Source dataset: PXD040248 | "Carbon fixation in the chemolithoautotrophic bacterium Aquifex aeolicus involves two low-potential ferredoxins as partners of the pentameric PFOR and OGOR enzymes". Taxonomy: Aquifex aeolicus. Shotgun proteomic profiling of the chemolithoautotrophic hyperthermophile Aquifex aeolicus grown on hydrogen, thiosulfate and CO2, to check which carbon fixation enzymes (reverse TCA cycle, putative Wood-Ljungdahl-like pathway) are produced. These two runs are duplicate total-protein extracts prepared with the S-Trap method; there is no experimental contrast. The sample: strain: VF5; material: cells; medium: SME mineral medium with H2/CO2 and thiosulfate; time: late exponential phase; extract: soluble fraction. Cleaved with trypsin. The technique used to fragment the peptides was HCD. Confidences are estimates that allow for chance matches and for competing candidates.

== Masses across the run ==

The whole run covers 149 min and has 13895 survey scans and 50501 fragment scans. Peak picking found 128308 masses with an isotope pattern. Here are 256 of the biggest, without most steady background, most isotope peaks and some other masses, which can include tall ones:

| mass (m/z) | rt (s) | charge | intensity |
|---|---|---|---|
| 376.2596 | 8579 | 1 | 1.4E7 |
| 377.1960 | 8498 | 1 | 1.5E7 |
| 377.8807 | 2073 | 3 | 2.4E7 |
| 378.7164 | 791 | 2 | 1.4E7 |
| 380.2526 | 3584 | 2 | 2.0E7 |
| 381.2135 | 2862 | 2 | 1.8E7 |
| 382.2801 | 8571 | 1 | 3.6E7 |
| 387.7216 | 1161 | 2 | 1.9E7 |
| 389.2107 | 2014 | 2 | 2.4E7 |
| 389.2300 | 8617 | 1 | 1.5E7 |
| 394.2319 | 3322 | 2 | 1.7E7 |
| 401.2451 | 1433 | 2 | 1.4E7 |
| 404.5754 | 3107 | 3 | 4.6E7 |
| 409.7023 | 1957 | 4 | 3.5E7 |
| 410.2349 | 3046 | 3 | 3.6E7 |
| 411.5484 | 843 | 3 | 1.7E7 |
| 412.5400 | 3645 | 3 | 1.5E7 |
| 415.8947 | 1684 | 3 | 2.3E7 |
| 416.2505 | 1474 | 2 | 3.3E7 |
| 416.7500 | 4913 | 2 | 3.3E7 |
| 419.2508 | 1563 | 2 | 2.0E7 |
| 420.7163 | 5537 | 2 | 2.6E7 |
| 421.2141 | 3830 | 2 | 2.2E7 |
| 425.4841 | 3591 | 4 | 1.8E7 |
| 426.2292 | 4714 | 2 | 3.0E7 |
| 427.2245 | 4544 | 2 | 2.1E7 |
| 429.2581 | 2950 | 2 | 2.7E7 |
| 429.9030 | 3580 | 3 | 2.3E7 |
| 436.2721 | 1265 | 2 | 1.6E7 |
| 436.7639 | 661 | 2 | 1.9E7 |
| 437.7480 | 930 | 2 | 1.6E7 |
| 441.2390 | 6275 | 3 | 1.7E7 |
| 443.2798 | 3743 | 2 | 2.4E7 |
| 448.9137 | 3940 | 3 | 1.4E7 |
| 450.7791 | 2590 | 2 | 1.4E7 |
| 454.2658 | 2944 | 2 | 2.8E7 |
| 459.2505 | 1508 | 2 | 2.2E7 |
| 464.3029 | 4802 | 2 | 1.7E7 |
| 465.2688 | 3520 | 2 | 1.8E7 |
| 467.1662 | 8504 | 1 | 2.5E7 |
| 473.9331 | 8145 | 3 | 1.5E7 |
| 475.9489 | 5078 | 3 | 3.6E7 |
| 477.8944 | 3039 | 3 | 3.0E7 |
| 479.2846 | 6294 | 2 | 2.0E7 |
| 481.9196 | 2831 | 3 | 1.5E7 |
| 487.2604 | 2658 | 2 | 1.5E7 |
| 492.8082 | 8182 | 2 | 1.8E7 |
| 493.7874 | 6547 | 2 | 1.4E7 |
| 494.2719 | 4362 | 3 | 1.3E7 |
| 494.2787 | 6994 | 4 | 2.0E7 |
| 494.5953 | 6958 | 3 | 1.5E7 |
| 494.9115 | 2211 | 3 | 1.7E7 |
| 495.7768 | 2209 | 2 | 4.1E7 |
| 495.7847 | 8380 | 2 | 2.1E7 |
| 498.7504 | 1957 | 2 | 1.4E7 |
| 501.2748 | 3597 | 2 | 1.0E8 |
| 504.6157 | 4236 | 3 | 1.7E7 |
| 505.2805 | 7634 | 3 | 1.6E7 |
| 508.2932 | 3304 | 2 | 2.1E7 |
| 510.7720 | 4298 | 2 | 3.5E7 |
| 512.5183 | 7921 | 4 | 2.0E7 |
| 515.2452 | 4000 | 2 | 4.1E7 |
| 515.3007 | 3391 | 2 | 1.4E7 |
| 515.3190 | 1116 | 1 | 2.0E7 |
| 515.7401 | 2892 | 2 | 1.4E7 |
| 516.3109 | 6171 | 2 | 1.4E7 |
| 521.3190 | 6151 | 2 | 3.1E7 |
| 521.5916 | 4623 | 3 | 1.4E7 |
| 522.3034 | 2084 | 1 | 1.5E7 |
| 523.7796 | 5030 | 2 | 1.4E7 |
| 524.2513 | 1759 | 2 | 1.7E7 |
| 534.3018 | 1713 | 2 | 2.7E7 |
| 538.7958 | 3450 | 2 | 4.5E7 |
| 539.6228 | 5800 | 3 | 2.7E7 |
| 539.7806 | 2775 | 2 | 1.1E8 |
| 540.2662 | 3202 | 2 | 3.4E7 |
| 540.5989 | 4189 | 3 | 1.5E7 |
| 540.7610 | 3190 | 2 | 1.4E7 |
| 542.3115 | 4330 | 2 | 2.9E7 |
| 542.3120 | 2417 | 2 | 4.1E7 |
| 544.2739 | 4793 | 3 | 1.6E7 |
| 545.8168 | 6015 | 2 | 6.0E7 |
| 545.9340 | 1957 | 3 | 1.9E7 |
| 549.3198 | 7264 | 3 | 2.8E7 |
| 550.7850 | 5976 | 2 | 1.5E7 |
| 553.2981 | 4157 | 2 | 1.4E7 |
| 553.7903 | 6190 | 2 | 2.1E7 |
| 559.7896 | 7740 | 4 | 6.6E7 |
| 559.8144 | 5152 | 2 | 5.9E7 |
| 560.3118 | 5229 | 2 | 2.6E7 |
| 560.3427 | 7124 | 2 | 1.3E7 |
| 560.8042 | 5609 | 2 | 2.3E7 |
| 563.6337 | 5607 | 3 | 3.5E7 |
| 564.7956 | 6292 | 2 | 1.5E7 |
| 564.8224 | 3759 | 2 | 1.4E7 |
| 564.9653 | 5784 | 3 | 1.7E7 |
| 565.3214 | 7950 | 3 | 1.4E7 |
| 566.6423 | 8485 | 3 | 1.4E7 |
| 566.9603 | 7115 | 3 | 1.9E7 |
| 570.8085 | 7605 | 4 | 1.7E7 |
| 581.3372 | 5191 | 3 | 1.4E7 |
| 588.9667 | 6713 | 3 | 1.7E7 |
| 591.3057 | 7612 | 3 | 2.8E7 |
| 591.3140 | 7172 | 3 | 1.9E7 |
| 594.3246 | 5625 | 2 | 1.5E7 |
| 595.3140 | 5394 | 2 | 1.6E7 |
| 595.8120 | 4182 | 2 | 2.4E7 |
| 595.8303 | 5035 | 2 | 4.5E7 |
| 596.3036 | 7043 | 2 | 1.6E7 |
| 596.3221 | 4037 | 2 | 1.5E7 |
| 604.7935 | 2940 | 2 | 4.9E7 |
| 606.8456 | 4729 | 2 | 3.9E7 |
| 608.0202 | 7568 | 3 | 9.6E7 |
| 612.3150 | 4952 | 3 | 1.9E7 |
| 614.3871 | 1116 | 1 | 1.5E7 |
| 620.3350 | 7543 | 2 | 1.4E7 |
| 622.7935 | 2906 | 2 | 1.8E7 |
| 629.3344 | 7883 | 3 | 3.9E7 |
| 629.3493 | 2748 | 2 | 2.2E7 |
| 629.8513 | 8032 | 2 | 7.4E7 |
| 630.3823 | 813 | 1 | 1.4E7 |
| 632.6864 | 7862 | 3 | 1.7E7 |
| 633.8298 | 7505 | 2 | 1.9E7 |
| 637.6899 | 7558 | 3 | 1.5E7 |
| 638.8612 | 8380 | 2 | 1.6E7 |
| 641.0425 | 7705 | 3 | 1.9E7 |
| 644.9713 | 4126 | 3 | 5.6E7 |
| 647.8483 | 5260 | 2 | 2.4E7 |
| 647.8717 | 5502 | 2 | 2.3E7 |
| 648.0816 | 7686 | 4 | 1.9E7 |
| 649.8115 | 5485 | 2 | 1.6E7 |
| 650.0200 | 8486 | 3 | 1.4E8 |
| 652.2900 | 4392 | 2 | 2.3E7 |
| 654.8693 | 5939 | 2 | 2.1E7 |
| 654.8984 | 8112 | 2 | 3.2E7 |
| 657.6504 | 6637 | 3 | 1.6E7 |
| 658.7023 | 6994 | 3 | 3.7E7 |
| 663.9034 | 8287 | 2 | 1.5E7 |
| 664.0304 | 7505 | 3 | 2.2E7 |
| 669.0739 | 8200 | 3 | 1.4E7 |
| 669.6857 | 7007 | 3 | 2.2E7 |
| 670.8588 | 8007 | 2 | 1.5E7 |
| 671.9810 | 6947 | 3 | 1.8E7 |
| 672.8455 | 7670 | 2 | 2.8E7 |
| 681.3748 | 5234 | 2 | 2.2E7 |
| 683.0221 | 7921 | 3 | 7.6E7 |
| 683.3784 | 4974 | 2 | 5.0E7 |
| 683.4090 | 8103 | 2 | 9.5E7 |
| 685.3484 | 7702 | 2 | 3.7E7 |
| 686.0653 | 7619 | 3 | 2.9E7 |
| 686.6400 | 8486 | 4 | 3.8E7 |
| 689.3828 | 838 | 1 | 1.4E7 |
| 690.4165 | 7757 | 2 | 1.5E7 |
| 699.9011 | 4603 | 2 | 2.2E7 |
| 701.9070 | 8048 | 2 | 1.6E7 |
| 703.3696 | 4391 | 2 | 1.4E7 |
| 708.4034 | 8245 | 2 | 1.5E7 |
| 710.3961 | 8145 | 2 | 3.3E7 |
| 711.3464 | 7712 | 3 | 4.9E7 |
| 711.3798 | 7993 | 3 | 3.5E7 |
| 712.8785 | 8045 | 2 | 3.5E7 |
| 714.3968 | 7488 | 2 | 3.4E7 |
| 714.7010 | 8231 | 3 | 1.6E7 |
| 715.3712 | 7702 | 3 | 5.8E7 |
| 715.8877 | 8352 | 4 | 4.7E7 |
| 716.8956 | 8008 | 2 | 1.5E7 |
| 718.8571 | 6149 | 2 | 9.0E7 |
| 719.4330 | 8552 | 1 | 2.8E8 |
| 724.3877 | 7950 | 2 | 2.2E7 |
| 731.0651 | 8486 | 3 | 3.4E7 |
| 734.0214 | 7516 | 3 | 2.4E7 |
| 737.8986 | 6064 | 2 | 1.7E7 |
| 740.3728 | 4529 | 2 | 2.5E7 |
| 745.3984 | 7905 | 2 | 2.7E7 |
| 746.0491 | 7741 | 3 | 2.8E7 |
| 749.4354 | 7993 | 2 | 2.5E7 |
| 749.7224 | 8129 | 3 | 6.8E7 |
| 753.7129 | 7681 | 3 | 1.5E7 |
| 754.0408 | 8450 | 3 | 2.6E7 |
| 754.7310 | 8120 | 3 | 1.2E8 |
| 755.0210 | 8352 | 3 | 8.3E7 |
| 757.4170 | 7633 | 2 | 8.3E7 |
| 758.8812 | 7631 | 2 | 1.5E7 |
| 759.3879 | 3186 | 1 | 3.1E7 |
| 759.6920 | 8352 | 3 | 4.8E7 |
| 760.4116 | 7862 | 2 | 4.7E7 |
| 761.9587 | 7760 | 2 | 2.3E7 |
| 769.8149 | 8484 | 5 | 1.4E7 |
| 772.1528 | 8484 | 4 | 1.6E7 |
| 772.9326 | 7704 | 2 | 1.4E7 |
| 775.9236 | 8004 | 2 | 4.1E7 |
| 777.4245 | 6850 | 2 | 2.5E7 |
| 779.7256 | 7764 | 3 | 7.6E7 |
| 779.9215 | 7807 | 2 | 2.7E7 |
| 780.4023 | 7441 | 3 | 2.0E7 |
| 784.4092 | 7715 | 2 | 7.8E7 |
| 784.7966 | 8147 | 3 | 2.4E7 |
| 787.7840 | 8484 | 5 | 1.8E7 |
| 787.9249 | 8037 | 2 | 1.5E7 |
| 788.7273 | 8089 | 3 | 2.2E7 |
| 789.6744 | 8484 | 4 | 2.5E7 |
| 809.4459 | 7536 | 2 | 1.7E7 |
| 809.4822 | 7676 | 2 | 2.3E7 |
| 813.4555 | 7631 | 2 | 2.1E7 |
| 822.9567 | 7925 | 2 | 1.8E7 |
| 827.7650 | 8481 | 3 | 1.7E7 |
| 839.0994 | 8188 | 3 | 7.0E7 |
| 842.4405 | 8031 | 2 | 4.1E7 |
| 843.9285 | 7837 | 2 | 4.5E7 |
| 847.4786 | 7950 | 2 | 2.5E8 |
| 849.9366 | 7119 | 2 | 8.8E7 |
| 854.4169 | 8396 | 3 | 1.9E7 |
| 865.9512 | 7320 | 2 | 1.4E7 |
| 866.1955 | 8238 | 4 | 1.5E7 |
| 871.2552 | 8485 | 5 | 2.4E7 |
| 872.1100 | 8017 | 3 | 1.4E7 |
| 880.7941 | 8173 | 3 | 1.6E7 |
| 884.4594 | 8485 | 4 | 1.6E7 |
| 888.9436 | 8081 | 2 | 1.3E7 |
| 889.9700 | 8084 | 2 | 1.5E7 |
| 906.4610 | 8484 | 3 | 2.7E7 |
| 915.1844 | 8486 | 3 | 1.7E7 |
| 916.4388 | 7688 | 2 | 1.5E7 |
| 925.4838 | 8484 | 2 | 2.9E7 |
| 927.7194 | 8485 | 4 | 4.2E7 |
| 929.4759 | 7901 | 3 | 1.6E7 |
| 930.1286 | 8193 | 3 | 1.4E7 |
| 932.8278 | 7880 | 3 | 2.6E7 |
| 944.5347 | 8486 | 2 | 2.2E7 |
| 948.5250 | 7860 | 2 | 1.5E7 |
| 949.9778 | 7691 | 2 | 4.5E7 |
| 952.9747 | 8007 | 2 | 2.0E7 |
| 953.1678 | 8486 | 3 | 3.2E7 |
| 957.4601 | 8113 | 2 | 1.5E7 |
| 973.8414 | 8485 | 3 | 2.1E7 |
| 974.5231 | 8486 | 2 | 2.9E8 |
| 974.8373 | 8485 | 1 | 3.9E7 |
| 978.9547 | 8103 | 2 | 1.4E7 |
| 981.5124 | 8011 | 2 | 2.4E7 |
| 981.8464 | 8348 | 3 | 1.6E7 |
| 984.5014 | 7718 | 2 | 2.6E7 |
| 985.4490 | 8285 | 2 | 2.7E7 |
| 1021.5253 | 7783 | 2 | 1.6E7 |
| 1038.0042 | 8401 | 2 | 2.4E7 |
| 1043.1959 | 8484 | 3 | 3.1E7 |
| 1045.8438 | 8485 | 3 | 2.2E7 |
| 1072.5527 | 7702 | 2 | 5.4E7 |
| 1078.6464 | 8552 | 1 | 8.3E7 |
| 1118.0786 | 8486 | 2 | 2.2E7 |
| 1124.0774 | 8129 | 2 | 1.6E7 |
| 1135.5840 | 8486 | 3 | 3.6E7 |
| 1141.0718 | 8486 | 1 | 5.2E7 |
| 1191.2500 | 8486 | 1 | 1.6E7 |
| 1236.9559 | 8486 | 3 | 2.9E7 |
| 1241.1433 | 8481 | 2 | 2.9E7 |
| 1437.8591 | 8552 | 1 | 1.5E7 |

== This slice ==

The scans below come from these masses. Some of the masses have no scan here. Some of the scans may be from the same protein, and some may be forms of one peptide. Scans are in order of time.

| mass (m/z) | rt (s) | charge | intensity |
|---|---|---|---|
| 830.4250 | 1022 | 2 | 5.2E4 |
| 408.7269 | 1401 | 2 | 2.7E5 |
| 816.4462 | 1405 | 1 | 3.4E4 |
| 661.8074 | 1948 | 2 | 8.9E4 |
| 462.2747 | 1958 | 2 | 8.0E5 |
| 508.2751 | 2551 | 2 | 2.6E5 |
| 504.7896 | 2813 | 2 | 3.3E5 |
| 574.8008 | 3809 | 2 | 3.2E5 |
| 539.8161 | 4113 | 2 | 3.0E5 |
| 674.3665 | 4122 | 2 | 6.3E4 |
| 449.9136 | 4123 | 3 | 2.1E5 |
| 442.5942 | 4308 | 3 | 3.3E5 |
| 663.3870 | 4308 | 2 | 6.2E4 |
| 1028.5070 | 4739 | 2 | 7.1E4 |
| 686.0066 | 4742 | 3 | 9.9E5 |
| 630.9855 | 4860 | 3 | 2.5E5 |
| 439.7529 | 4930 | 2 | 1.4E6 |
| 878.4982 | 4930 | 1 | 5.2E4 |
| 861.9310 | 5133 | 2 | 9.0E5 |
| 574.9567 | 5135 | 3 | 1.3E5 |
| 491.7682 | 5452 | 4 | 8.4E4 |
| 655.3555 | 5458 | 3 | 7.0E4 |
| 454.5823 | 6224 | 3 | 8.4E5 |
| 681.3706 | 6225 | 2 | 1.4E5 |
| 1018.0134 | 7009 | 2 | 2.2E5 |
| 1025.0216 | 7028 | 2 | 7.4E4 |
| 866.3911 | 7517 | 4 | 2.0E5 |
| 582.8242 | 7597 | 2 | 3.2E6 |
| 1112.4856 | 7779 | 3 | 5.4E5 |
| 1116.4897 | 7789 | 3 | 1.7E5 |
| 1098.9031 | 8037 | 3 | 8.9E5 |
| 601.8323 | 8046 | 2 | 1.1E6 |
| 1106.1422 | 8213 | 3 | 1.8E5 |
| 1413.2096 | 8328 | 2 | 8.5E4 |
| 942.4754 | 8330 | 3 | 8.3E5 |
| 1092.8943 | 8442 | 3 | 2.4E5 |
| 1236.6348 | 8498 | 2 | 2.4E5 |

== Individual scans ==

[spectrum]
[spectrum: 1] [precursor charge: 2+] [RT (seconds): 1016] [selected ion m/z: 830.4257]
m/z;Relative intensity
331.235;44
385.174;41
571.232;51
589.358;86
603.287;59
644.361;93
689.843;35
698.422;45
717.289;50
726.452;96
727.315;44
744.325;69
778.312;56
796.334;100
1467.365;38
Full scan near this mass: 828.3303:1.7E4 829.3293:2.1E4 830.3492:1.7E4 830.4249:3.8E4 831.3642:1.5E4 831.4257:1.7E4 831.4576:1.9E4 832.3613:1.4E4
Ion assignments: none made
Best match: no confident match

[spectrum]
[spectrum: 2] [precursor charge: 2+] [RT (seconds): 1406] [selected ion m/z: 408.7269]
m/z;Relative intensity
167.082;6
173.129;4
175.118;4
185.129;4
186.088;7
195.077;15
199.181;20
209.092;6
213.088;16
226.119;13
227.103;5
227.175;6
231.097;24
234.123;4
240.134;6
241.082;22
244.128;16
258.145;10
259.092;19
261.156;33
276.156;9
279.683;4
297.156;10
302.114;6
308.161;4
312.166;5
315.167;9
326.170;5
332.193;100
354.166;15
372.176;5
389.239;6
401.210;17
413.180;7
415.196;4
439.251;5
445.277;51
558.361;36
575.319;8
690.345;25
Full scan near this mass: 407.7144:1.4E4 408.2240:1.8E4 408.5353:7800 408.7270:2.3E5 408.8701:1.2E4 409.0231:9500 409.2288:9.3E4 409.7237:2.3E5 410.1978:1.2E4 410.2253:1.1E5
Ion assignments:
y2: 261.156
y3: 332.193
y4: 445.277
y5: 558.361
y5++: 279.683
b2: 259.092
b3: 372.176
y2-NH3: 244.128
y3-NH3: 315.167
b2-H2O: 241.082
b3-H2O: 354.166
a2: 231.097
internal IA: 185.129
internal AN: 186.088
internal LI-CO: 199.181
internal LI: 227.175
Best match: EELIANK
Assignment confidence: very high, 98%

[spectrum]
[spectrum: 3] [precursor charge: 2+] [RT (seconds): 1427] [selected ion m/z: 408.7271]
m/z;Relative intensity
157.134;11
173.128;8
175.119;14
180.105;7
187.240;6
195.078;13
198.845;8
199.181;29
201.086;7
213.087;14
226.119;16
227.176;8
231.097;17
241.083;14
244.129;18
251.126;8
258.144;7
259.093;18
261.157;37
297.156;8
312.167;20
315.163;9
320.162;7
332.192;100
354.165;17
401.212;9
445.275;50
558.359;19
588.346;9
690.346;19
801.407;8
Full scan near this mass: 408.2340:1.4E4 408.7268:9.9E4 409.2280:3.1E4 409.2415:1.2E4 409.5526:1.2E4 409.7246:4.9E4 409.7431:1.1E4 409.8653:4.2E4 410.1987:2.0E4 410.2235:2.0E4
Same precursor as scan 2 and at about the same time. The peaks in common include that scan's b2, y2, y3, y4 and y5.
Ion assignments:
y2: 261.157
y3: 332.192
y4: 445.275
y5: 558.359
b2: 259.093
y2-NH3: 244.129
y3-NH3: 315.163
b2-H2O: 241.083
b3-H2O: 354.165
a2: 231.097
internal LI-CO: 199.181
internal LI: 227.176
Best match: EELIANK
Assignment confidence: very high, 99%

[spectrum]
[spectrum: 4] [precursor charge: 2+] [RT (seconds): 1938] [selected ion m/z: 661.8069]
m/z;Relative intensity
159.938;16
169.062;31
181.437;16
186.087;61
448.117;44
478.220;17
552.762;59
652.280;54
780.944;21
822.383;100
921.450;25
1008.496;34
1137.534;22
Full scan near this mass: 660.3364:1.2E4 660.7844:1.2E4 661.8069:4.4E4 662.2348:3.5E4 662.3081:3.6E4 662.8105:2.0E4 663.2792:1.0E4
Ion assignments:
y4: 478.220
y6: 652.280
y8: 822.383
y9: 921.450
y10: 1008.496
y11: 1137.534
b2: 186.087
b2-NH3: 169.062
Best match: GQESVGISSSDEK
Assignment confidence: very high, 99%

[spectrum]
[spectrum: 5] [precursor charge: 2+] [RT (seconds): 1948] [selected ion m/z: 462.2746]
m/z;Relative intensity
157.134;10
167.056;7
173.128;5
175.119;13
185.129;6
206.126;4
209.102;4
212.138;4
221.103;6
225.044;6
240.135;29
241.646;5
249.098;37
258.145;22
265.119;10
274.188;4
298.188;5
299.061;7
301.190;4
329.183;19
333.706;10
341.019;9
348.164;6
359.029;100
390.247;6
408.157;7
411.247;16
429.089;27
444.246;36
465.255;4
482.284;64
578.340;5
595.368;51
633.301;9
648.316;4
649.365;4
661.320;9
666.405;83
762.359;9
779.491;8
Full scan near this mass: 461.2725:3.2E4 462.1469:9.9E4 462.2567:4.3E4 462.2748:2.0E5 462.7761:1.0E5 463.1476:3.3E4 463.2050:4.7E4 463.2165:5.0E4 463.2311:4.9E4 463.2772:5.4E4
Ion assignments:
y1: 175.119
y2: 274.188
y3: 411.247
y4: 482.284
y4++: 241.646
y5: 595.368
y5++: 298.188
y6: 666.405
y6++: 333.706
y7: 779.491
y7++: 390.247
b3: 258.145
b4: 329.183
y4-NH3: 465.255
y5-NH3: 578.340
b3-H2O: 240.135
a4: 301.190
internal IA-CO: 157.134
internal IA: 185.129
internal AH: 209.102
Best match: GSIAIAHVR
Assignment confidence: very high, 99%

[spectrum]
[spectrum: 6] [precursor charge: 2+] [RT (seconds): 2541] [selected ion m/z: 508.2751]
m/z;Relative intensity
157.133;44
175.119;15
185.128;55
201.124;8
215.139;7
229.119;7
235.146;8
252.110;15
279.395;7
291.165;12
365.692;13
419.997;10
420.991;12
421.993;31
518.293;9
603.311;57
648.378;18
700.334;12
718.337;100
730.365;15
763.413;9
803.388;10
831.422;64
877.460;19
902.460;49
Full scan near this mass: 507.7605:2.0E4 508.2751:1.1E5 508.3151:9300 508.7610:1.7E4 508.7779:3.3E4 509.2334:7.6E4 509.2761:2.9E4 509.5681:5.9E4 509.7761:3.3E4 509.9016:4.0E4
Ion assignments:
y3: 291.165
y7: 603.311
y8: 718.337
y9: 831.422
y10: 902.460
b2: 185.128
y8-H2O: 700.334
a2: 157.133
internal ID-CO: 201.124
internal ID: 229.119
Best match: IAIDGPSASGK
Assignment confidence: very high, 99%

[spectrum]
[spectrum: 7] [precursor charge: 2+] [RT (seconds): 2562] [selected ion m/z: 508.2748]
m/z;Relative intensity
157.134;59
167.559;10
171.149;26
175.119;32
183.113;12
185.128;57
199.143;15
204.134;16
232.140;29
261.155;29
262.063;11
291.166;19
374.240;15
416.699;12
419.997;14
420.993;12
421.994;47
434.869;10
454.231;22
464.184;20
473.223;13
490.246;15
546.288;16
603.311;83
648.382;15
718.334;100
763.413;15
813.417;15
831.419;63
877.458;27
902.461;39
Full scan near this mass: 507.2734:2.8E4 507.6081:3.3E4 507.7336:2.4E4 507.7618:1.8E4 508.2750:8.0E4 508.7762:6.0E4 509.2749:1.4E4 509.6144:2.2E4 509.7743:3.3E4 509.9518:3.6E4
The same precursor as scan 6 and at about the same time. Recurring here: scan 6's b2, y3, y7, y8, y9 and y10.
Ion assignments:
y2: 204.134
y3: 291.166
y6: 546.288
y7: 603.311
y8: 718.334
y9: 831.419
y10: 902.461
b2: 185.128
y9-H2O: 813.417
a2: 157.134
Best match: IAIDGPSASGK
Assignment confidence: very high, 99%

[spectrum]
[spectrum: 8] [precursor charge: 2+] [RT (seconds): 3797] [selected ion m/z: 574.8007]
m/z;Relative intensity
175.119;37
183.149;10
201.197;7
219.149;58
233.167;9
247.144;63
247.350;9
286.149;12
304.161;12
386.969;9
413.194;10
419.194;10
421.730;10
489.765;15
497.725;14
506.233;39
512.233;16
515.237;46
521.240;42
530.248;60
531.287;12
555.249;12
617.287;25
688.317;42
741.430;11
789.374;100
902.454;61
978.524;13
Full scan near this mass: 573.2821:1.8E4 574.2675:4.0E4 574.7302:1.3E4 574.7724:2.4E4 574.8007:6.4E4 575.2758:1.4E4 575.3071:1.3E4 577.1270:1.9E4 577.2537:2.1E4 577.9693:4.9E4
Ion assignments:
y1: 175.119
y2: 304.161
y4: 530.248
y5: 617.287
y6: 688.317
y7: 789.374
y8: 902.454
b2: 247.144
y2-H2O: 286.149
a2: 219.149
Best match: VFITASPEER
Assignment confidence: very high, 99%

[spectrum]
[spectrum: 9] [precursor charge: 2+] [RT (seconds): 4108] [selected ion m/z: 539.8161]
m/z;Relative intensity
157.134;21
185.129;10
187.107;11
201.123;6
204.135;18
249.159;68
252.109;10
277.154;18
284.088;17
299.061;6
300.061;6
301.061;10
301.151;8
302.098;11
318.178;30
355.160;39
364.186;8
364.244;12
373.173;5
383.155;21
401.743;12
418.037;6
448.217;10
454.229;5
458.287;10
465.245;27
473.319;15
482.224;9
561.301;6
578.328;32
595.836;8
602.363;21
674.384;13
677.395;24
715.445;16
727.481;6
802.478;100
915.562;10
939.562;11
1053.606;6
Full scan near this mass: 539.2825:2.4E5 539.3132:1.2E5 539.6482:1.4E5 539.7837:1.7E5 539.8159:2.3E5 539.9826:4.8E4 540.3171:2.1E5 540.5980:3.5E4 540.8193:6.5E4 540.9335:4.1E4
Ion assignments:
y4: 473.319
y5: 602.363
y6: 715.445
y7: 802.478
y7++: 401.743
y8: 915.562
y8++: 458.287
b2: 277.154
b3: 364.186
a2: 249.159
internal LS: 201.123
Best match: YLSLEGLRK
Assignment confidence: very high, 99%

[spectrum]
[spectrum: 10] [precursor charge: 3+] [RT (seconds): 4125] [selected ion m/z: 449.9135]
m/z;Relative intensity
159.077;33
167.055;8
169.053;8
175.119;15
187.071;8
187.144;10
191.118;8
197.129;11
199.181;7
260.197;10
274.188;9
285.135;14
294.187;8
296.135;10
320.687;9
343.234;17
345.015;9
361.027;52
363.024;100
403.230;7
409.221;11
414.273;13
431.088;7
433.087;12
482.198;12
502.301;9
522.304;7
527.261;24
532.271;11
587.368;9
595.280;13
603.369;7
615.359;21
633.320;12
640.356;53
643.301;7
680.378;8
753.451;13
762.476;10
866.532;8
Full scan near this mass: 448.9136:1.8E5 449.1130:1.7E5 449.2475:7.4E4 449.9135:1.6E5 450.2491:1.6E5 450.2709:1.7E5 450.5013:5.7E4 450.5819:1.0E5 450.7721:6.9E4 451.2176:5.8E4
Ion assignments:
y3: 343.234
y4: 414.273
y6++: 320.687
y7: 753.451
y8: 866.532
y9++: 502.301
b2: 187.071
b5: 482.198
b6: 595.280
a2: 159.077
internal GTH: 296.135
internal GTHI: 409.221
Best match: DAGTHIIPEAPVK
Assignment confidence: very high, 99%

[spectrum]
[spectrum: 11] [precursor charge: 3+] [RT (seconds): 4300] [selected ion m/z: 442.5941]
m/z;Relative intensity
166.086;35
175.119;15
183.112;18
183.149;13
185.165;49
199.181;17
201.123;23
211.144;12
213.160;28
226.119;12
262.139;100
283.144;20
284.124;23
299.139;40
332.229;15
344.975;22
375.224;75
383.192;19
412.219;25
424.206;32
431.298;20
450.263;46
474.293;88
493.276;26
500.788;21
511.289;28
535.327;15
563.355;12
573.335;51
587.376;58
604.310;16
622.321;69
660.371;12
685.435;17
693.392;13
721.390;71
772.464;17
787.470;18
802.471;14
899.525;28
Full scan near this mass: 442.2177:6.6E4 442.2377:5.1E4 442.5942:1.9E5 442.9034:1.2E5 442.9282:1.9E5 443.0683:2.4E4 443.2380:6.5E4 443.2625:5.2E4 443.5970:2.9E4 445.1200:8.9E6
Ion assignments:
y2: 262.139
y3: 375.224
y4: 474.293
y5: 587.376
b5: 511.289
b5-H2O: 493.276
b6-H2O: 622.321
b7-H2O: 721.390
a2: 201.123
internal VL-CO: 185.165
internal VL: 213.160
internal PGE: 284.124
internal PGEV: 383.192
internal KPGE: 412.219
Best match: EVKPGEVLVIDK
Assignment confidence: high, 90%

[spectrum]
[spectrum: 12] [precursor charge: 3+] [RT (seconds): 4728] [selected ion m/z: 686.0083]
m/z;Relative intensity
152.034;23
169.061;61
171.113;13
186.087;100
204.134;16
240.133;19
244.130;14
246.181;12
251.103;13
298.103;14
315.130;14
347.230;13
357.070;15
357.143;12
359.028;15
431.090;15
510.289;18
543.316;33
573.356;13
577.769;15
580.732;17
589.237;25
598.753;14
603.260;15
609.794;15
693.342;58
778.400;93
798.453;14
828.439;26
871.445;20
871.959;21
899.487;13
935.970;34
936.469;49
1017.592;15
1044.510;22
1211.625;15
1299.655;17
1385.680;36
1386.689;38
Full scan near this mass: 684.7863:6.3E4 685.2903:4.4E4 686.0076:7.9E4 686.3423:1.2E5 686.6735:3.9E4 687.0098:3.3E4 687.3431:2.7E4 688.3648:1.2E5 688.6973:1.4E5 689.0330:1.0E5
Against scan 4, this peptide measures about 733.40 Da heavier. Shared peaks include that scan's b2. Moved by the same mass: scan 4's y4 to 1211.625 (y10 here), y6 to 1385.680 (y12 here).
Ion assignments:
y2: 246.181
y3: 347.230
y4: 510.289
y10: 1211.625
y12: 1385.680
y12++: 693.342
y14++: 778.400
y16++: 871.445
y17++: 935.970
b2: 186.087
b3: 315.130
b2-NH3: 169.061
b3-NH3: 298.103
internal GI: 171.113
internal SVG: 244.130
y17++ 13C: 936.469
y12 13C: 1386.689
Best match: GQESVGISSSDEKEIYTVK
Assignment confidence: high, 90%

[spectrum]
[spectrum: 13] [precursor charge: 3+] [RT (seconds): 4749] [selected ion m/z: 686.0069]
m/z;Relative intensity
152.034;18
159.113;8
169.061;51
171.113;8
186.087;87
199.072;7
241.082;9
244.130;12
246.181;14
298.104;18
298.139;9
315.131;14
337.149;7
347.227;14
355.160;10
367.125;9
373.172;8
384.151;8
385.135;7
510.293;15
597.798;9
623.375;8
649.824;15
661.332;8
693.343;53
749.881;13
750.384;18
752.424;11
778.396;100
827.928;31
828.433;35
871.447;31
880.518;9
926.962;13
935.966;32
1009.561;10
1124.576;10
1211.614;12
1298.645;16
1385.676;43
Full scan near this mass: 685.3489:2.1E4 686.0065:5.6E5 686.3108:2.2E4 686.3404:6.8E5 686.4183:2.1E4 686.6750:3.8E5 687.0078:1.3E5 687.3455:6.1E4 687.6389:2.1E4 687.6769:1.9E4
The same precursor as scan 12 and at about the same time. Shared peaks include that scan's y3, y4, y10, y12, y12++, y14++, y16++ and y17++.
Ion assignments:
y2: 246.181
y3: 347.227
y4: 510.293
y5: 623.375
y6: 752.424
y7: 880.518
y8: 1009.561
y9: 1124.576
y10: 1211.614
y11: 1298.645
y11++: 649.824
y12: 1385.676
y12++: 693.343
y13++: 749.881
y14++: 778.396
y15++: 827.928
y16++: 871.447
y17++: 935.966
b2: 186.087
b3: 315.131
y10-NH3++: 597.798
y17-H2O++: 926.962
b2-NH3: 169.061
b3-NH3: 298.104
b4-H2O: 384.151
b4-NH3: 385.135
internal GI: 171.113
internal SVG: 244.130
internal DEK-H2O: 355.160
internal DEK: 373.172
y13++ 13C: 750.384
y15++ 13C: 828.433
Best match: GQESVGISSSDEKEIYTVK
Assignment confidence: very high, 99%

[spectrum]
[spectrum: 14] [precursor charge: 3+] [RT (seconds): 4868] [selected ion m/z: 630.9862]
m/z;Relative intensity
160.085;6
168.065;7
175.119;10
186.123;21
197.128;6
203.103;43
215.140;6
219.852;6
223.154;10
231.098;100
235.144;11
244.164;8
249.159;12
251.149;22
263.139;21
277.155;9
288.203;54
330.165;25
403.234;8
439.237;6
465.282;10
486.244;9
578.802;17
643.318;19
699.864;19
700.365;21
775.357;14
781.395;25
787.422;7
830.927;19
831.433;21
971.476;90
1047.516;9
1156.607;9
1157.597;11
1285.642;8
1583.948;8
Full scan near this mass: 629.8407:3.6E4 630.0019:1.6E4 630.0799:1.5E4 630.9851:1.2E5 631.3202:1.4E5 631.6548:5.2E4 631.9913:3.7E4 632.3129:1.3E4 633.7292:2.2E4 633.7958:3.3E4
Ion assignments:
y1: 175.119
y2: 288.203
y3: 403.234
y6: 775.357
y8: 971.476
y8++: 486.244
y10: 1156.607
y10++: 578.802
y11: 1285.642
y11++: 643.318
y12++: 699.864
y13++: 781.395
y14++: 830.927
b2: 231.098
b3: 330.165
a2: 203.103
internal GK: 186.123
internal PV: 197.128
internal VY-CO: 235.144
internal YI-CO: 249.159
internal VY: 263.139
internal YI: 277.155
y12++ 13C: 700.365
y14++ 13C: 831.433
Best match: TEVYIEGKPVNEEDLR
Assignment confidence: very high, 99%

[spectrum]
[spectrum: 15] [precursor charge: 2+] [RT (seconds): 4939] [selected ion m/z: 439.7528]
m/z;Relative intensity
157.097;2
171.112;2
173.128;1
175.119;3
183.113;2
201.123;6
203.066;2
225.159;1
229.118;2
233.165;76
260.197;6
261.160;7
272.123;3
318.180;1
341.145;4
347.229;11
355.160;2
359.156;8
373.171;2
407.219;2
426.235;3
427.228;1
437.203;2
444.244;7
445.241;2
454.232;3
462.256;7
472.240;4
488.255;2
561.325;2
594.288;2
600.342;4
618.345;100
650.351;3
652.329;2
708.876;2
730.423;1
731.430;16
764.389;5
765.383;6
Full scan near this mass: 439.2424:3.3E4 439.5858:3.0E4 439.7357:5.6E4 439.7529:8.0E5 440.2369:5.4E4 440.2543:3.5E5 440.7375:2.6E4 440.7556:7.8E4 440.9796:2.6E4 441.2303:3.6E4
Ion assignments:
y2: 260.197
y3: 347.229
y4: 462.256
y5: 561.325
y6: 618.345
y7: 731.430
b2: 261.160
b3: 318.180
y4-H2O: 444.244
a2: 233.165
internal GV: 157.097
internal IG: 171.112
internal SL-CO: 173.128
internal SL-H2O: 183.113
internal SL: 201.123
internal DS: 203.066
internal GVD: 272.123
internal GVDS: 359.156
Best match: FIGVDSLK
Assignment confidence: very high, 99%

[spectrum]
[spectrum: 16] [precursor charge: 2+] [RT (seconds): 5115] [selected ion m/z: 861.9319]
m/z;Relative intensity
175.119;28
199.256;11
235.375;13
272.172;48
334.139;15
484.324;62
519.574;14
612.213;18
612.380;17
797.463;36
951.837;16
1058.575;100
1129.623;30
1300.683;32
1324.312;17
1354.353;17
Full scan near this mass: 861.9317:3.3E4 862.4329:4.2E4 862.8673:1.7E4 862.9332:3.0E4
Ion assignments:
y1: 175.119
y4: 484.324
y5: 612.380
y7: 797.463
y10: 1058.575
y13: 1300.683
b3-H2O: 334.139
Best match: YSTAGNAGGFNAQPLVR
Assignment confidence: high, 90%

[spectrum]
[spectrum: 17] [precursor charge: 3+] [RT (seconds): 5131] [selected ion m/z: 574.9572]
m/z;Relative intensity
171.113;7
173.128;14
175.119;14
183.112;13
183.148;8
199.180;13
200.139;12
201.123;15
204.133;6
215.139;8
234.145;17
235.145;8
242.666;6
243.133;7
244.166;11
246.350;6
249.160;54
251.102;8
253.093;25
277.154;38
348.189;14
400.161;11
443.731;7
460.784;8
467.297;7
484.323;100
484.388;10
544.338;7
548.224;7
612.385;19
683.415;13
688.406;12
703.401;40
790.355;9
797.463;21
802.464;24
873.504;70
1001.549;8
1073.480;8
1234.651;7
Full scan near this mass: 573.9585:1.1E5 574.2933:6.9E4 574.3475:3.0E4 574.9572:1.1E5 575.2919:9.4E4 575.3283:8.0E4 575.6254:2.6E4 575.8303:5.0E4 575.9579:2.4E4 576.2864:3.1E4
The same neutral mass as scan 16, at another charge and at about the same time. The peaks in common include that scan's y1, y4, y5 and y7.
Ion assignments:
y1: 175.119
y4: 484.323
y4++: 242.666
y5: 612.385
y6: 683.415
y7: 797.463
y9: 1001.549
b2: 251.102
y4-NH3: 467.297
Best match: YSTAGNAGGFNAQPLVR
Assignment confidence: high, 90%

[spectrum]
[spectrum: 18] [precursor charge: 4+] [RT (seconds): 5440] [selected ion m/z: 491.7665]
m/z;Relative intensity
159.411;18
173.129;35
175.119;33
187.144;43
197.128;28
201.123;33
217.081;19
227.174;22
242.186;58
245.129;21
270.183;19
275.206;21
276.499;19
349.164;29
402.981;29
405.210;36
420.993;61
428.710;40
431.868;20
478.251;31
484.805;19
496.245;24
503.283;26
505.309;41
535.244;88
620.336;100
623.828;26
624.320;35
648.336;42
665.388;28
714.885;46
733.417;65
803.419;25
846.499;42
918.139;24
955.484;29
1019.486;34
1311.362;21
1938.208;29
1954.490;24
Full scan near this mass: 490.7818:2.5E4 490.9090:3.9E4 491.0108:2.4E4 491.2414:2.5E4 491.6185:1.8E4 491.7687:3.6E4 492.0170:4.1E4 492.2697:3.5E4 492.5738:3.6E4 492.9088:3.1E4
Ion assignments:
y4: 505.309
y5: 620.336
y6: 733.417
y7: 846.499
y13++: 714.885
b9: 1019.486
Best match: YPFKPAEDAVIIDTTRK
Assignment confidence: high, 90%

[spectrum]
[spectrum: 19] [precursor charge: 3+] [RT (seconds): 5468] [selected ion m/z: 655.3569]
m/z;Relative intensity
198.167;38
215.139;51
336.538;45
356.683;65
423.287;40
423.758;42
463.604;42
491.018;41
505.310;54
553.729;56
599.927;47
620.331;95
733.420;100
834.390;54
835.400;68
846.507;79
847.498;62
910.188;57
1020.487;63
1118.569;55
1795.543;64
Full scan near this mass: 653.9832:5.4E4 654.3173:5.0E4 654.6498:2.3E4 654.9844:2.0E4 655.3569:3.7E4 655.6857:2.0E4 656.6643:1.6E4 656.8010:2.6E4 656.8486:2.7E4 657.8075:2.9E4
The same neutral mass as scan 18, in a different charge state and at about the same time. Recurring here: scan 18's y4, y5, y6 and y7.
Ion assignments:
y4: 505.310
y5: 620.331
y6: 733.420
y7: 846.507
y7++: 423.758
b10: 1118.569
Best match: YPFKPAEDAVIIDTTRK
Assignment confidence: high, 90%

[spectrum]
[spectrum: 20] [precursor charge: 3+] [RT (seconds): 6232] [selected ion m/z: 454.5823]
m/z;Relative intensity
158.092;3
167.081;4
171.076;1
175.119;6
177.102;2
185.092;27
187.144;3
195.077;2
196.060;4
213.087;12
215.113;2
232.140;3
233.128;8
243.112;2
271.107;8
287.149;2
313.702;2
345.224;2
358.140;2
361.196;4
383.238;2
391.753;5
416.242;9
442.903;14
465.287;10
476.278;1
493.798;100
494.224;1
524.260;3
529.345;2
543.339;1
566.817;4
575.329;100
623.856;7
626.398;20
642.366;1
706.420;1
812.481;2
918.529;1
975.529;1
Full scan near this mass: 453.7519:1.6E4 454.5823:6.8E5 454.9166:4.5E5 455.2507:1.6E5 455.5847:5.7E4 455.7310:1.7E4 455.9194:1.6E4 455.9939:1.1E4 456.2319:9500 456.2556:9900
Ion assignments:
y1: 175.119
y2: 232.140
y3: 345.224
y5: 529.345
y6: 626.398
y6++: 313.702
y7++: 391.753
y8++: 465.287
y9++: 493.798
y10++: 575.329
y11++: 623.856
y11+++: 416.242
b2: 213.087
y1-NH3: 158.092
y2-NH3: 215.113
y7-NH3++: 383.238
y10-NH3++: 566.817
b2-H2O: 195.077
b3-H2O: 358.140
a2: 185.092
internal GFR: 361.196
internal YGFR: 524.260
Best match: DPYGFRPLALGR
Assignment confidence: very high, 99%

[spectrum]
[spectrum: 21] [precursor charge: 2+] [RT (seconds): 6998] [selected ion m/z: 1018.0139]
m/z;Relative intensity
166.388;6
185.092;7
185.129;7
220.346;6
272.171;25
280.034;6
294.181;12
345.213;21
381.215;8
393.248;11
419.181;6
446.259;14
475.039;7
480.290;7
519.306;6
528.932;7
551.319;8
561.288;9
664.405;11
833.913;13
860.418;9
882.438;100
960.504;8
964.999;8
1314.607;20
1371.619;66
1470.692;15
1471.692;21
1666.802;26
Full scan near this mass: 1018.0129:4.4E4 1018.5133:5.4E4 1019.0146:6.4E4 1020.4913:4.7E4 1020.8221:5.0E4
Ion assignments:
y3: 345.213
y4: 446.259
y5: 561.288
y11: 1314.607
y12: 1371.619
y13: 1470.692
y15: 1666.802
y15++: 833.913
y16++: 882.438
b2: 185.129
b7: 664.405
b10-H2O: 960.504
internal SP: 185.092
internal PPV: 294.181
internal SPPV: 381.215
internal PPVV: 393.248
y13 13C: 1471.692
Best match: IASPPVVGPC[Carbamidomethyl]YYGIDTPTK
Assignment confidence: very high, 99%

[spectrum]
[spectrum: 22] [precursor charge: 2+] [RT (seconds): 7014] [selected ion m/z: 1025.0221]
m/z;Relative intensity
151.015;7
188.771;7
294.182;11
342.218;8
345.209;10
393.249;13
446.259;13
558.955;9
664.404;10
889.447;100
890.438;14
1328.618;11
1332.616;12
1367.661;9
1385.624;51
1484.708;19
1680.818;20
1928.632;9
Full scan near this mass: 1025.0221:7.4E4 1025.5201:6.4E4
Ion assignments: none made
Best match: not identified

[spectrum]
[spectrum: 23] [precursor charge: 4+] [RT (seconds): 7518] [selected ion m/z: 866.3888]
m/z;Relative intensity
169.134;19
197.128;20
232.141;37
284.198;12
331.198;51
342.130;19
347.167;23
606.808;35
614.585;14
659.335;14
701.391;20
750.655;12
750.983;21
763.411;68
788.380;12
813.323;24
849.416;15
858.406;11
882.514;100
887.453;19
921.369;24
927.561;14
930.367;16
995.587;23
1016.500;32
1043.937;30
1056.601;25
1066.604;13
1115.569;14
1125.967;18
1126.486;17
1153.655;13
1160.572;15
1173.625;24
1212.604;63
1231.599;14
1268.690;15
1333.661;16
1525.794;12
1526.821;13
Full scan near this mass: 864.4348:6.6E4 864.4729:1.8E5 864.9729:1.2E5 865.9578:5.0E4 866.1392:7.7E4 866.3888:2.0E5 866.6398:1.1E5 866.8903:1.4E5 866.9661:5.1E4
Ion assignments:
y3: 331.198
y6: 659.335
y7: 788.380
y8: 887.453
y9: 1016.500
y10: 1115.569
y11: 1212.604
y11++: 606.808
b13++: 813.323
b15++: 930.367
b17++: 1043.937
b18+++: 750.655
b15-H2O++: 921.369
internal PED: 342.130
b18+++ 13C: 750.983
Best match: KC[Carbamidomethyl]VDKPEDFC[Carbamidomethyl]DAC[Carbamidomethyl]FSLNYPVEVEDNVPSK with an M+1 precursor
Assignment confidence: high, 90%

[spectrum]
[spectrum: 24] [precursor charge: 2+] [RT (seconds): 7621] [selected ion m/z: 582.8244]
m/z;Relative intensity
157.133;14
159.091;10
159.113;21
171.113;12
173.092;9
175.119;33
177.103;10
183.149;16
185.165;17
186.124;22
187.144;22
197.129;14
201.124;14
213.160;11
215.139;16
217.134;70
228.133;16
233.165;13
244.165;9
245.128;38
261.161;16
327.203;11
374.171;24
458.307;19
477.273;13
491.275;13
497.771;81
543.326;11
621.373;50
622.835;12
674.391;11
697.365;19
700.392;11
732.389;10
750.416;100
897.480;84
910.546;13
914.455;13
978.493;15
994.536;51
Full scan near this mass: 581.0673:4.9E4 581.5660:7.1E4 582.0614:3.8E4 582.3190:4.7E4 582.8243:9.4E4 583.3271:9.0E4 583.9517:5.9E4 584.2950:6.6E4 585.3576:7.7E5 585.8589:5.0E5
Ion assignments:
y1: 175.119
y4: 458.307
y5: 621.373
y6: 750.416
y7: 897.480
y8: 994.536
y8++: 497.771
b2: 171.113
internal PF-CO: 217.134
internal PF: 245.128
internal PFE: 374.171
Best match: GLPFEYGLIR
Assignment confidence: very high, 99%

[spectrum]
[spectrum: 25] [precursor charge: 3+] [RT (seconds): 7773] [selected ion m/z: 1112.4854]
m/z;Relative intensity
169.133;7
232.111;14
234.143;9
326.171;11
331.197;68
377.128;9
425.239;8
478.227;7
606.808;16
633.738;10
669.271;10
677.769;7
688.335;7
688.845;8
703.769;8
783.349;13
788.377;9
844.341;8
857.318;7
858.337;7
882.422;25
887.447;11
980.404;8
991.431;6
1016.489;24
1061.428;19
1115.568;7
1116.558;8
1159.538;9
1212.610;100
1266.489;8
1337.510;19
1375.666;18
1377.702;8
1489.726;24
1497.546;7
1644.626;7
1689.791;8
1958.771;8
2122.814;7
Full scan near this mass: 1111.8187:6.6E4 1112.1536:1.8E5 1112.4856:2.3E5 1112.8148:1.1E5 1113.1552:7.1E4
Ion assignments:
y2: 234.143
y3: 331.197
y7: 788.377
y8: 887.447
y9: 1016.489
y10: 1115.568
y11: 1212.610
y11++: 606.808
y12: 1375.666
y12++: 688.335
y13: 1489.726
b7: 844.341
b8: 991.431
b10: 1266.489
b10++: 633.738
b11: 1337.510
b11++: 669.271
b12: 1497.546
b13: 1644.626
b16: 1958.771
b17++: 1061.428
b14-H2O++: 857.318
a2: 232.111
internal PVE: 326.171
internal PVEV: 425.239
internal SLNY: 478.227
Best match: C[Carbamidomethyl]VDKPEDFC[Carbamidomethyl]DAC[Carbamidomethyl]FSLNYPVEVEDNVPSK with an M+2 precursor
Assignment confidence: very high, 99%

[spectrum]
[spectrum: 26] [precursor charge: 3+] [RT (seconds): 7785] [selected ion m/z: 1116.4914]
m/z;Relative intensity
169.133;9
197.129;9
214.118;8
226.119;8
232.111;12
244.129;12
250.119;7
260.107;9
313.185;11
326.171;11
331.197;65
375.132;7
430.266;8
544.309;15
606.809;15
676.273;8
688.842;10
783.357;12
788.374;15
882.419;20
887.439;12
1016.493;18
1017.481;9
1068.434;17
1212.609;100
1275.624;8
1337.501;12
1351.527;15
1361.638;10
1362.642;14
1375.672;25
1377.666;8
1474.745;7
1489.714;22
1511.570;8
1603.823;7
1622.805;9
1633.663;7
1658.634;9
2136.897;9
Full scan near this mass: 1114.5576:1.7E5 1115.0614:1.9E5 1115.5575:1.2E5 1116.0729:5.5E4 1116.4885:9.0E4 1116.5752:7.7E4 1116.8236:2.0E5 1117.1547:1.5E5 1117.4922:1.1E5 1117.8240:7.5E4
Ion assignments:
y3: 331.197
y4: 430.266
y5: 544.309
y7: 788.374
y8: 887.439
y9: 1016.493
y11: 1212.609
y11++: 606.809
y12: 1375.672
y13: 1489.714
b2: 260.107
b3: 375.132
b11: 1351.527
b11++: 676.273
b12: 1511.570
b13: 1658.634
b17++: 1068.434
y3-H2O: 313.185
a2: 232.111
internal PV-CO: 169.133
internal PV: 197.129
internal NV: 214.118
internal DK: 244.129
internal PVE: 326.171
Best match: C[Carbamidomethyl]VDKPE[Methyl]DFC[Carbamidomethyl]DAC[Carbamidomethyl]FSLNYPVEVEDNVPSK
Assignment confidence: very low, 30%
Alternative assignments: C[Carbamidomethyl]VDKPEDFC[Carbamidomethyl]D[Methyl]AC[Carbamidomethyl]FSLNYPVEVEDNVPSK (very low, 25%); C[Carbamidomethyl]VDKPED[Methyl]FC[Carbamidomethyl]DAC[Carbamidomethyl]FSLNYPVEVEDNVPSK (very low, 25%); C[Carbamidomethyl]VDK[Methyl]PEDFC[Carbamidomethyl]DAC[Carbamidomethyl]FSLNYPVEVEDNVPSK (very low, 5%); something unlisted (very low, 15%)
These differ only in where the modification sits.

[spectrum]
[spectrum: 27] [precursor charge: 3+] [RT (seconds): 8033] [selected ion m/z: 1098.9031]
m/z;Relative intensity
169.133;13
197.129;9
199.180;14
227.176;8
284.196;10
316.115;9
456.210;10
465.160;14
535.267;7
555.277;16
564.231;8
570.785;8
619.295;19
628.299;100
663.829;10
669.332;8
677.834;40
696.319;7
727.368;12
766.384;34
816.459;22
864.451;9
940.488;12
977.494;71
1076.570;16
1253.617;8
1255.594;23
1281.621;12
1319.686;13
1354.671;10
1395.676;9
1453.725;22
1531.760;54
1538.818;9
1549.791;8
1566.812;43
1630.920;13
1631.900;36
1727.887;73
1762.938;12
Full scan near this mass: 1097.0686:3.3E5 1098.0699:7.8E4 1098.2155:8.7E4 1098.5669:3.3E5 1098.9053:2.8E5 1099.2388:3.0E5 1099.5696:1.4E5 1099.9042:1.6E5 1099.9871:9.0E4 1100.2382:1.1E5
Ion assignments:
y6: 696.319
y9: 977.494
y10: 1076.570
y13: 1319.686
y15: 1531.760
y15++: 766.384
y17: 1727.887
y17++: 864.451
b8: 940.488
b9++: 535.267
b10++: 570.785
b11: 1255.594
b11++: 628.299
b12: 1354.671
b12++: 677.834
b13: 1453.725
b13++: 727.368
b14: 1566.812
b16: 1762.938
b11-H2O++: 619.295
b14-NH3: 1549.791
a14: 1538.818
internal PV-CO: 169.133
internal PV: 197.129
internal EAD: 316.115
internal PDSGV: 456.210
internal PDSGVV: 555.277
Best match: QLAREDNIEADVVIPVPDSGVVPALGYAEEK with an M+1 precursor
Assignment confidence: high, 90%

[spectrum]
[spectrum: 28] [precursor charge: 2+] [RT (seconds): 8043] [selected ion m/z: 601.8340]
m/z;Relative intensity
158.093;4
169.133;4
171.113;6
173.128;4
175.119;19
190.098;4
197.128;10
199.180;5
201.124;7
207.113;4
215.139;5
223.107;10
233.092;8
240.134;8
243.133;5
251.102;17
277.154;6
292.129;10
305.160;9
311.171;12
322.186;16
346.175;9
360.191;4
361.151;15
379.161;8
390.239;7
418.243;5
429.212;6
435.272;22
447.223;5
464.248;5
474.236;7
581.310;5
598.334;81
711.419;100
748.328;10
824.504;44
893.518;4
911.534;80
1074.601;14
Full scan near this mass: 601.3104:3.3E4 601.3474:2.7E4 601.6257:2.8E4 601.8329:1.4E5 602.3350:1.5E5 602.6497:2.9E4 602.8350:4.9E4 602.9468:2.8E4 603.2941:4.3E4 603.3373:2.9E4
Ion assignments:
y1: 175.119
y2: 322.186
y3: 435.272
y4: 598.334
y5: 711.419
y6: 824.504
y7: 911.534
y8: 1074.601
b3: 292.129
b4: 379.161
y1-NH3: 158.093
y2-NH3: 305.160
y3-NH3: 418.243
y4-NH3: 581.310
y7-H2O: 893.518
b4-H2O: 361.151
b5-H2O: 474.236
internal SL-CO: 173.128
internal SL: 201.124
internal YS-CO: 223.107
internal YS-H2O: 233.092
internal YS: 251.102
internal IY: 277.154
internal LIY: 390.239
Best match: GAYSLIYLFR
Assignment confidence: very high, 99%

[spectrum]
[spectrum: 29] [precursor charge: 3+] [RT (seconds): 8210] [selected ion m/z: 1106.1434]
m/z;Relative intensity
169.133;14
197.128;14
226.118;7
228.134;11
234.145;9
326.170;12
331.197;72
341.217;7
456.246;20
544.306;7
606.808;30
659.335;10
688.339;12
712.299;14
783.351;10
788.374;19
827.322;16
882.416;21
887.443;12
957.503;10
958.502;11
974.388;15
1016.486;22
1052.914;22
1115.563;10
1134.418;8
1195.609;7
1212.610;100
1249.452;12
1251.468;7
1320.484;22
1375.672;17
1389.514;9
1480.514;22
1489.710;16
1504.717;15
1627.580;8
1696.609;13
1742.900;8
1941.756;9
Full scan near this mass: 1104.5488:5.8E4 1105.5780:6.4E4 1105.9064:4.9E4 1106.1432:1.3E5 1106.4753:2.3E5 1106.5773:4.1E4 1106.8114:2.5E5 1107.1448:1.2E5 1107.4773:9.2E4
Ion assignments:
y2: 234.145
y3: 331.197
y5: 544.306
y6: 659.335
y7: 788.374
y8: 887.443
y9: 1016.486
y10: 1115.563
y11: 1212.610
y11++: 606.808
y12: 1375.672
y12++: 688.339
y13: 1489.710
b6: 712.299
b7: 827.322
b8: 974.388
b9: 1134.418
b10: 1249.452
b11: 1320.484
b12: 1480.514
b13: 1627.580
b16: 1941.756
b17++: 1052.914
b14-H2O: 1696.609
internal PV-CO: 169.133
internal PV: 197.128
internal LN: 228.134
internal PVE: 326.170
Best match: C[Pyro-carbamidomethyl]VDKPEDFC[Carbamidomethyl]DAC[Carbamidomethyl]FSLNYPVEVEDNVPSK
Assignment confidence: moderate, 70%
Alternative assignments: something unlisted (very low, 30%)

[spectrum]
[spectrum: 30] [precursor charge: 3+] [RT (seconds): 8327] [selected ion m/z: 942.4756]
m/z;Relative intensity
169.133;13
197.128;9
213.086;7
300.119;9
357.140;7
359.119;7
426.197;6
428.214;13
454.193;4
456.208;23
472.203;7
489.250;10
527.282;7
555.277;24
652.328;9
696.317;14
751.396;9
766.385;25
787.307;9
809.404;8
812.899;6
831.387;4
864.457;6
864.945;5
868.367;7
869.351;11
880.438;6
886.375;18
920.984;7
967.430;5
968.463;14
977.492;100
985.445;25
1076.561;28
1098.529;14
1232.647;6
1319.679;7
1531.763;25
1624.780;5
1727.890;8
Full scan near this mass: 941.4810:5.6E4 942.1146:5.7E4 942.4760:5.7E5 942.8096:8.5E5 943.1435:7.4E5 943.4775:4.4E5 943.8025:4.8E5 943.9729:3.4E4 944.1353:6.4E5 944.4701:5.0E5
Ion assignments:
y6: 696.317
y7: 809.404
y8: 880.438
y9: 977.492
y9++: 489.250
y10: 1076.561
y12: 1232.647
y13: 1319.679
y15: 1531.763
y15++: 766.385
y17: 1727.890
y18++: 920.984
b3: 359.119
b4: 472.203
b7: 787.307
b8: 886.375
b9: 985.445
b10: 1098.529
b4-H2O: 454.193
b8-H2O: 868.367
b8-NH3: 869.351
b9-H2O: 967.430
internal PV-CO: 169.133
internal PV: 197.128
internal PD: 213.086
internal PDS: 300.119
internal PDSG: 357.140
internal NIEA: 428.214
internal PDSGV: 456.208
internal PDSGVV: 555.277
Best match: EDNIEADVVIPVPDSGVVPALGYAEEK
Assignment confidence: very high, 99%

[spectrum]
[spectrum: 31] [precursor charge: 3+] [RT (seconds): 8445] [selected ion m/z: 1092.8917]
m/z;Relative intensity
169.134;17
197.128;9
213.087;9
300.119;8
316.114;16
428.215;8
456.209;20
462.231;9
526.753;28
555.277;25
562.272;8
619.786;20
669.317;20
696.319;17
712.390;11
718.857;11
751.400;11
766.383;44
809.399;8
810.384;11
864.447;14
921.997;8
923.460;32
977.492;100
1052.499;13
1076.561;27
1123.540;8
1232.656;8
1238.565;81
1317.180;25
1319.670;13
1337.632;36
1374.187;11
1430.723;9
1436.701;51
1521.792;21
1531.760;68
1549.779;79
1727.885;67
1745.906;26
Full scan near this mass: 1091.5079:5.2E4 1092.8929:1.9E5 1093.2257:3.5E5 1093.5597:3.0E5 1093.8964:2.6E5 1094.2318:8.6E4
Relative to scan 30, this peptide measures about 451.25 Da heavier. Shared peaks include that scan's y7, y9, y10, y12, y13, y15, y15++ and y17. Shifted by that mass: that scan's b3 to 810.384 (b7 here), b4 to 923.460 (b8 here), b7 to 1238.565 (b11 here), b8 to 1337.632 (b12 here), b9 to 1436.701 (b13 here).
Ion assignments:
y7: 809.399
y9: 977.492
y10: 1076.561
y12: 1232.656
y13: 1319.670
y15: 1531.760
y15++: 766.383
y17: 1727.885
y17++: 864.447
b7: 810.384
b8: 923.460
b8++: 462.231
b9: 1052.499
b9++: 526.753
b10: 1123.540
b10++: 562.272
b11: 1238.565
b11++: 619.786
b12: 1337.632
b12++: 669.317
b13: 1436.701
b13++: 718.857
b14: 1549.779
b16: 1745.906
b17++: 921.997
a2: 197.128
a14: 1521.792
internal PD: 213.087
internal PDS: 300.119
internal EAD: 316.114
internal NIEA: 428.215
internal PDSGV: 456.209
internal PDSGVV: 555.277
Best match: [Gln->pyro-Glu]-QLAREDNIEADVVIPVPDSGVVPALGYAEEK
Assignment confidence: very high, 99%

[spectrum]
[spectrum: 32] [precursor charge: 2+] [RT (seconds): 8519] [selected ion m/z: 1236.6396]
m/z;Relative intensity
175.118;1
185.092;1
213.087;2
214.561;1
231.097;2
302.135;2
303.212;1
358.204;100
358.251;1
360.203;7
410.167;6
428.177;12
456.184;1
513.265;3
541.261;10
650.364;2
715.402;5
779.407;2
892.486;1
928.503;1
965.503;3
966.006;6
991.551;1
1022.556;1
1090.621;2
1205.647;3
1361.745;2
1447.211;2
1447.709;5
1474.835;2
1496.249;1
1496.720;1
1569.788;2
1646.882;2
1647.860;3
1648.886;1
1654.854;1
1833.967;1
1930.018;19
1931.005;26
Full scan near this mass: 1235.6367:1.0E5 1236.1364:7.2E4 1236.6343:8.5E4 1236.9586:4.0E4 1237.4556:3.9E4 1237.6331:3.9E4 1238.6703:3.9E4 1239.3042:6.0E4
Ion assignments: none made
Best match: unknown

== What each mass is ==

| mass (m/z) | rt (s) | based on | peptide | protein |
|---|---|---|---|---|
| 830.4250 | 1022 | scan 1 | unknown | - |
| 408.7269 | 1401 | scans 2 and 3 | EELIANK | purF |
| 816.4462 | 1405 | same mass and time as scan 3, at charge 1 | EELIANK | purF |
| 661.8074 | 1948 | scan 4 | GQESVGISSSDEK | purF |
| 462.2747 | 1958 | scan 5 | GSIAIAHVR | purF |
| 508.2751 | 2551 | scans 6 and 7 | IAIDGPSASGK | cmk |
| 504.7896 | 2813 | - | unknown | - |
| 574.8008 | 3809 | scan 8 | VFITASPEER | cmk |
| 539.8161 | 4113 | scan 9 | YLSLEGLRK | purF |
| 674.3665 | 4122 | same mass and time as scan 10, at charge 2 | DAGTHIIPEAPVK | cmk |
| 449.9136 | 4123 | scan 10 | DAGTHIIPEAPVK | cmk |
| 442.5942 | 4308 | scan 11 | EVKPGEVLVIDK | purF |
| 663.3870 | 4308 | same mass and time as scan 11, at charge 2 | EVKPGEVLVIDK | purF |
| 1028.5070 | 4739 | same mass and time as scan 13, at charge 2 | GQESVGISSSDEKEIYTVK | purF |
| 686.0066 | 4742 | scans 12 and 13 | GQESVGISSSDEKEIYTVK | purF |
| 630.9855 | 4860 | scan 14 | TEVYIEGKPVNEEDLR | cmk |
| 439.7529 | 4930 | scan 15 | FIGVDSLK | purF |
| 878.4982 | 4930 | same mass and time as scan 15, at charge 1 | FIGVDSLK | purF |
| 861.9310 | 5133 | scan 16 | YSTAGNAGGFNAQPLVR | purF |
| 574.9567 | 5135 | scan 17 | YSTAGNAGGFNAQPLVR | purF |
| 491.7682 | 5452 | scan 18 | YPFKPAEDAVIIDTTRK | cmk |
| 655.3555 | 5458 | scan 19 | YPFKPAEDAVIIDTTRK | cmk |
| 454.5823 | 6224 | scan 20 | DPYGFRPLALGR | purF |
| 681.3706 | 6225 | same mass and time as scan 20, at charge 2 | DPYGFRPLALGR | purF |
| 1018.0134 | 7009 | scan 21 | IASPPVVGPC[Carbamidomethyl]YYGIDTPTK | purF |
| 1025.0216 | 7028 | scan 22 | unknown | - |
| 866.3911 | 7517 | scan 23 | KC[Carbamidomethyl]VDKPEDFC[Carbamidomethyl]DAC[Carbamidomethyl]FSLNYPVEVEDNVPSK with an M+1 precursor | purF |
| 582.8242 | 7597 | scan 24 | GLPFEYGLIR | purF |
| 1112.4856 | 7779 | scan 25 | C[Carbamidomethyl]VDKPEDFC[Carbamidomethyl]DAC[Carbamidomethyl]FSLNYPVEVEDNVPSK with an M+2 precursor | purF |
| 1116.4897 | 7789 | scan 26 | C[Carbamidomethyl]VDKPE[Methyl]DFC[Carbamidomethyl]DAC[Carbamidomethyl]FSLNYPVEVEDNVPSK (site uncertain) | purF |
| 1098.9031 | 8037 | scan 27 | QLAREDNIEADVVIPVPDSGVVPALGYAEEK with an M+1 precursor | purF |
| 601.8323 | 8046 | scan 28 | GAYSLIYLFR | purF |
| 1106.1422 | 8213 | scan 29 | C[Pyro-carbamidomethyl]VDKPEDFC[Carbamidomethyl]DAC[Carbamidomethyl]FSLNYPVEVEDNVPSK (uncertain) | purF, if the peptide is right |
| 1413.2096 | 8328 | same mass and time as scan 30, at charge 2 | EDNIEADVVIPVPDSGVVPALGYAEEK | purF |
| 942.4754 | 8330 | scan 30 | EDNIEADVVIPVPDSGVVPALGYAEEK | purF |
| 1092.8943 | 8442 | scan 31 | [Gln->pyro-Glu]-QLAREDNIEADVVIPVPDSGVVPALGYAEEK | purF |
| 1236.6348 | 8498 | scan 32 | unknown | - |

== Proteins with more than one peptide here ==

- Scans 2, 3, 4, 5, 9, 11, 12, 13, 15, 16, 17, 20, 21, 23, 24, 25, 26, 27, 28, 30 and 31: 16 peptides of Amidophosphoribosyltransferase (purF, O67236). These scans cover residues 28-46, 65-90, 168-177, 185-196, 220-231, 277-317, 385-410 and 419-463 of its 465 residues. Scan 29 may belong here too.
- Scans 6, 7, 8, 10, 14, 18 and 19: 5 peptides of Cytidylate kinase (cmk, O67907). These scans cover residues 3-13, 69-84, 124-146 and 183-199 of its 222 residues.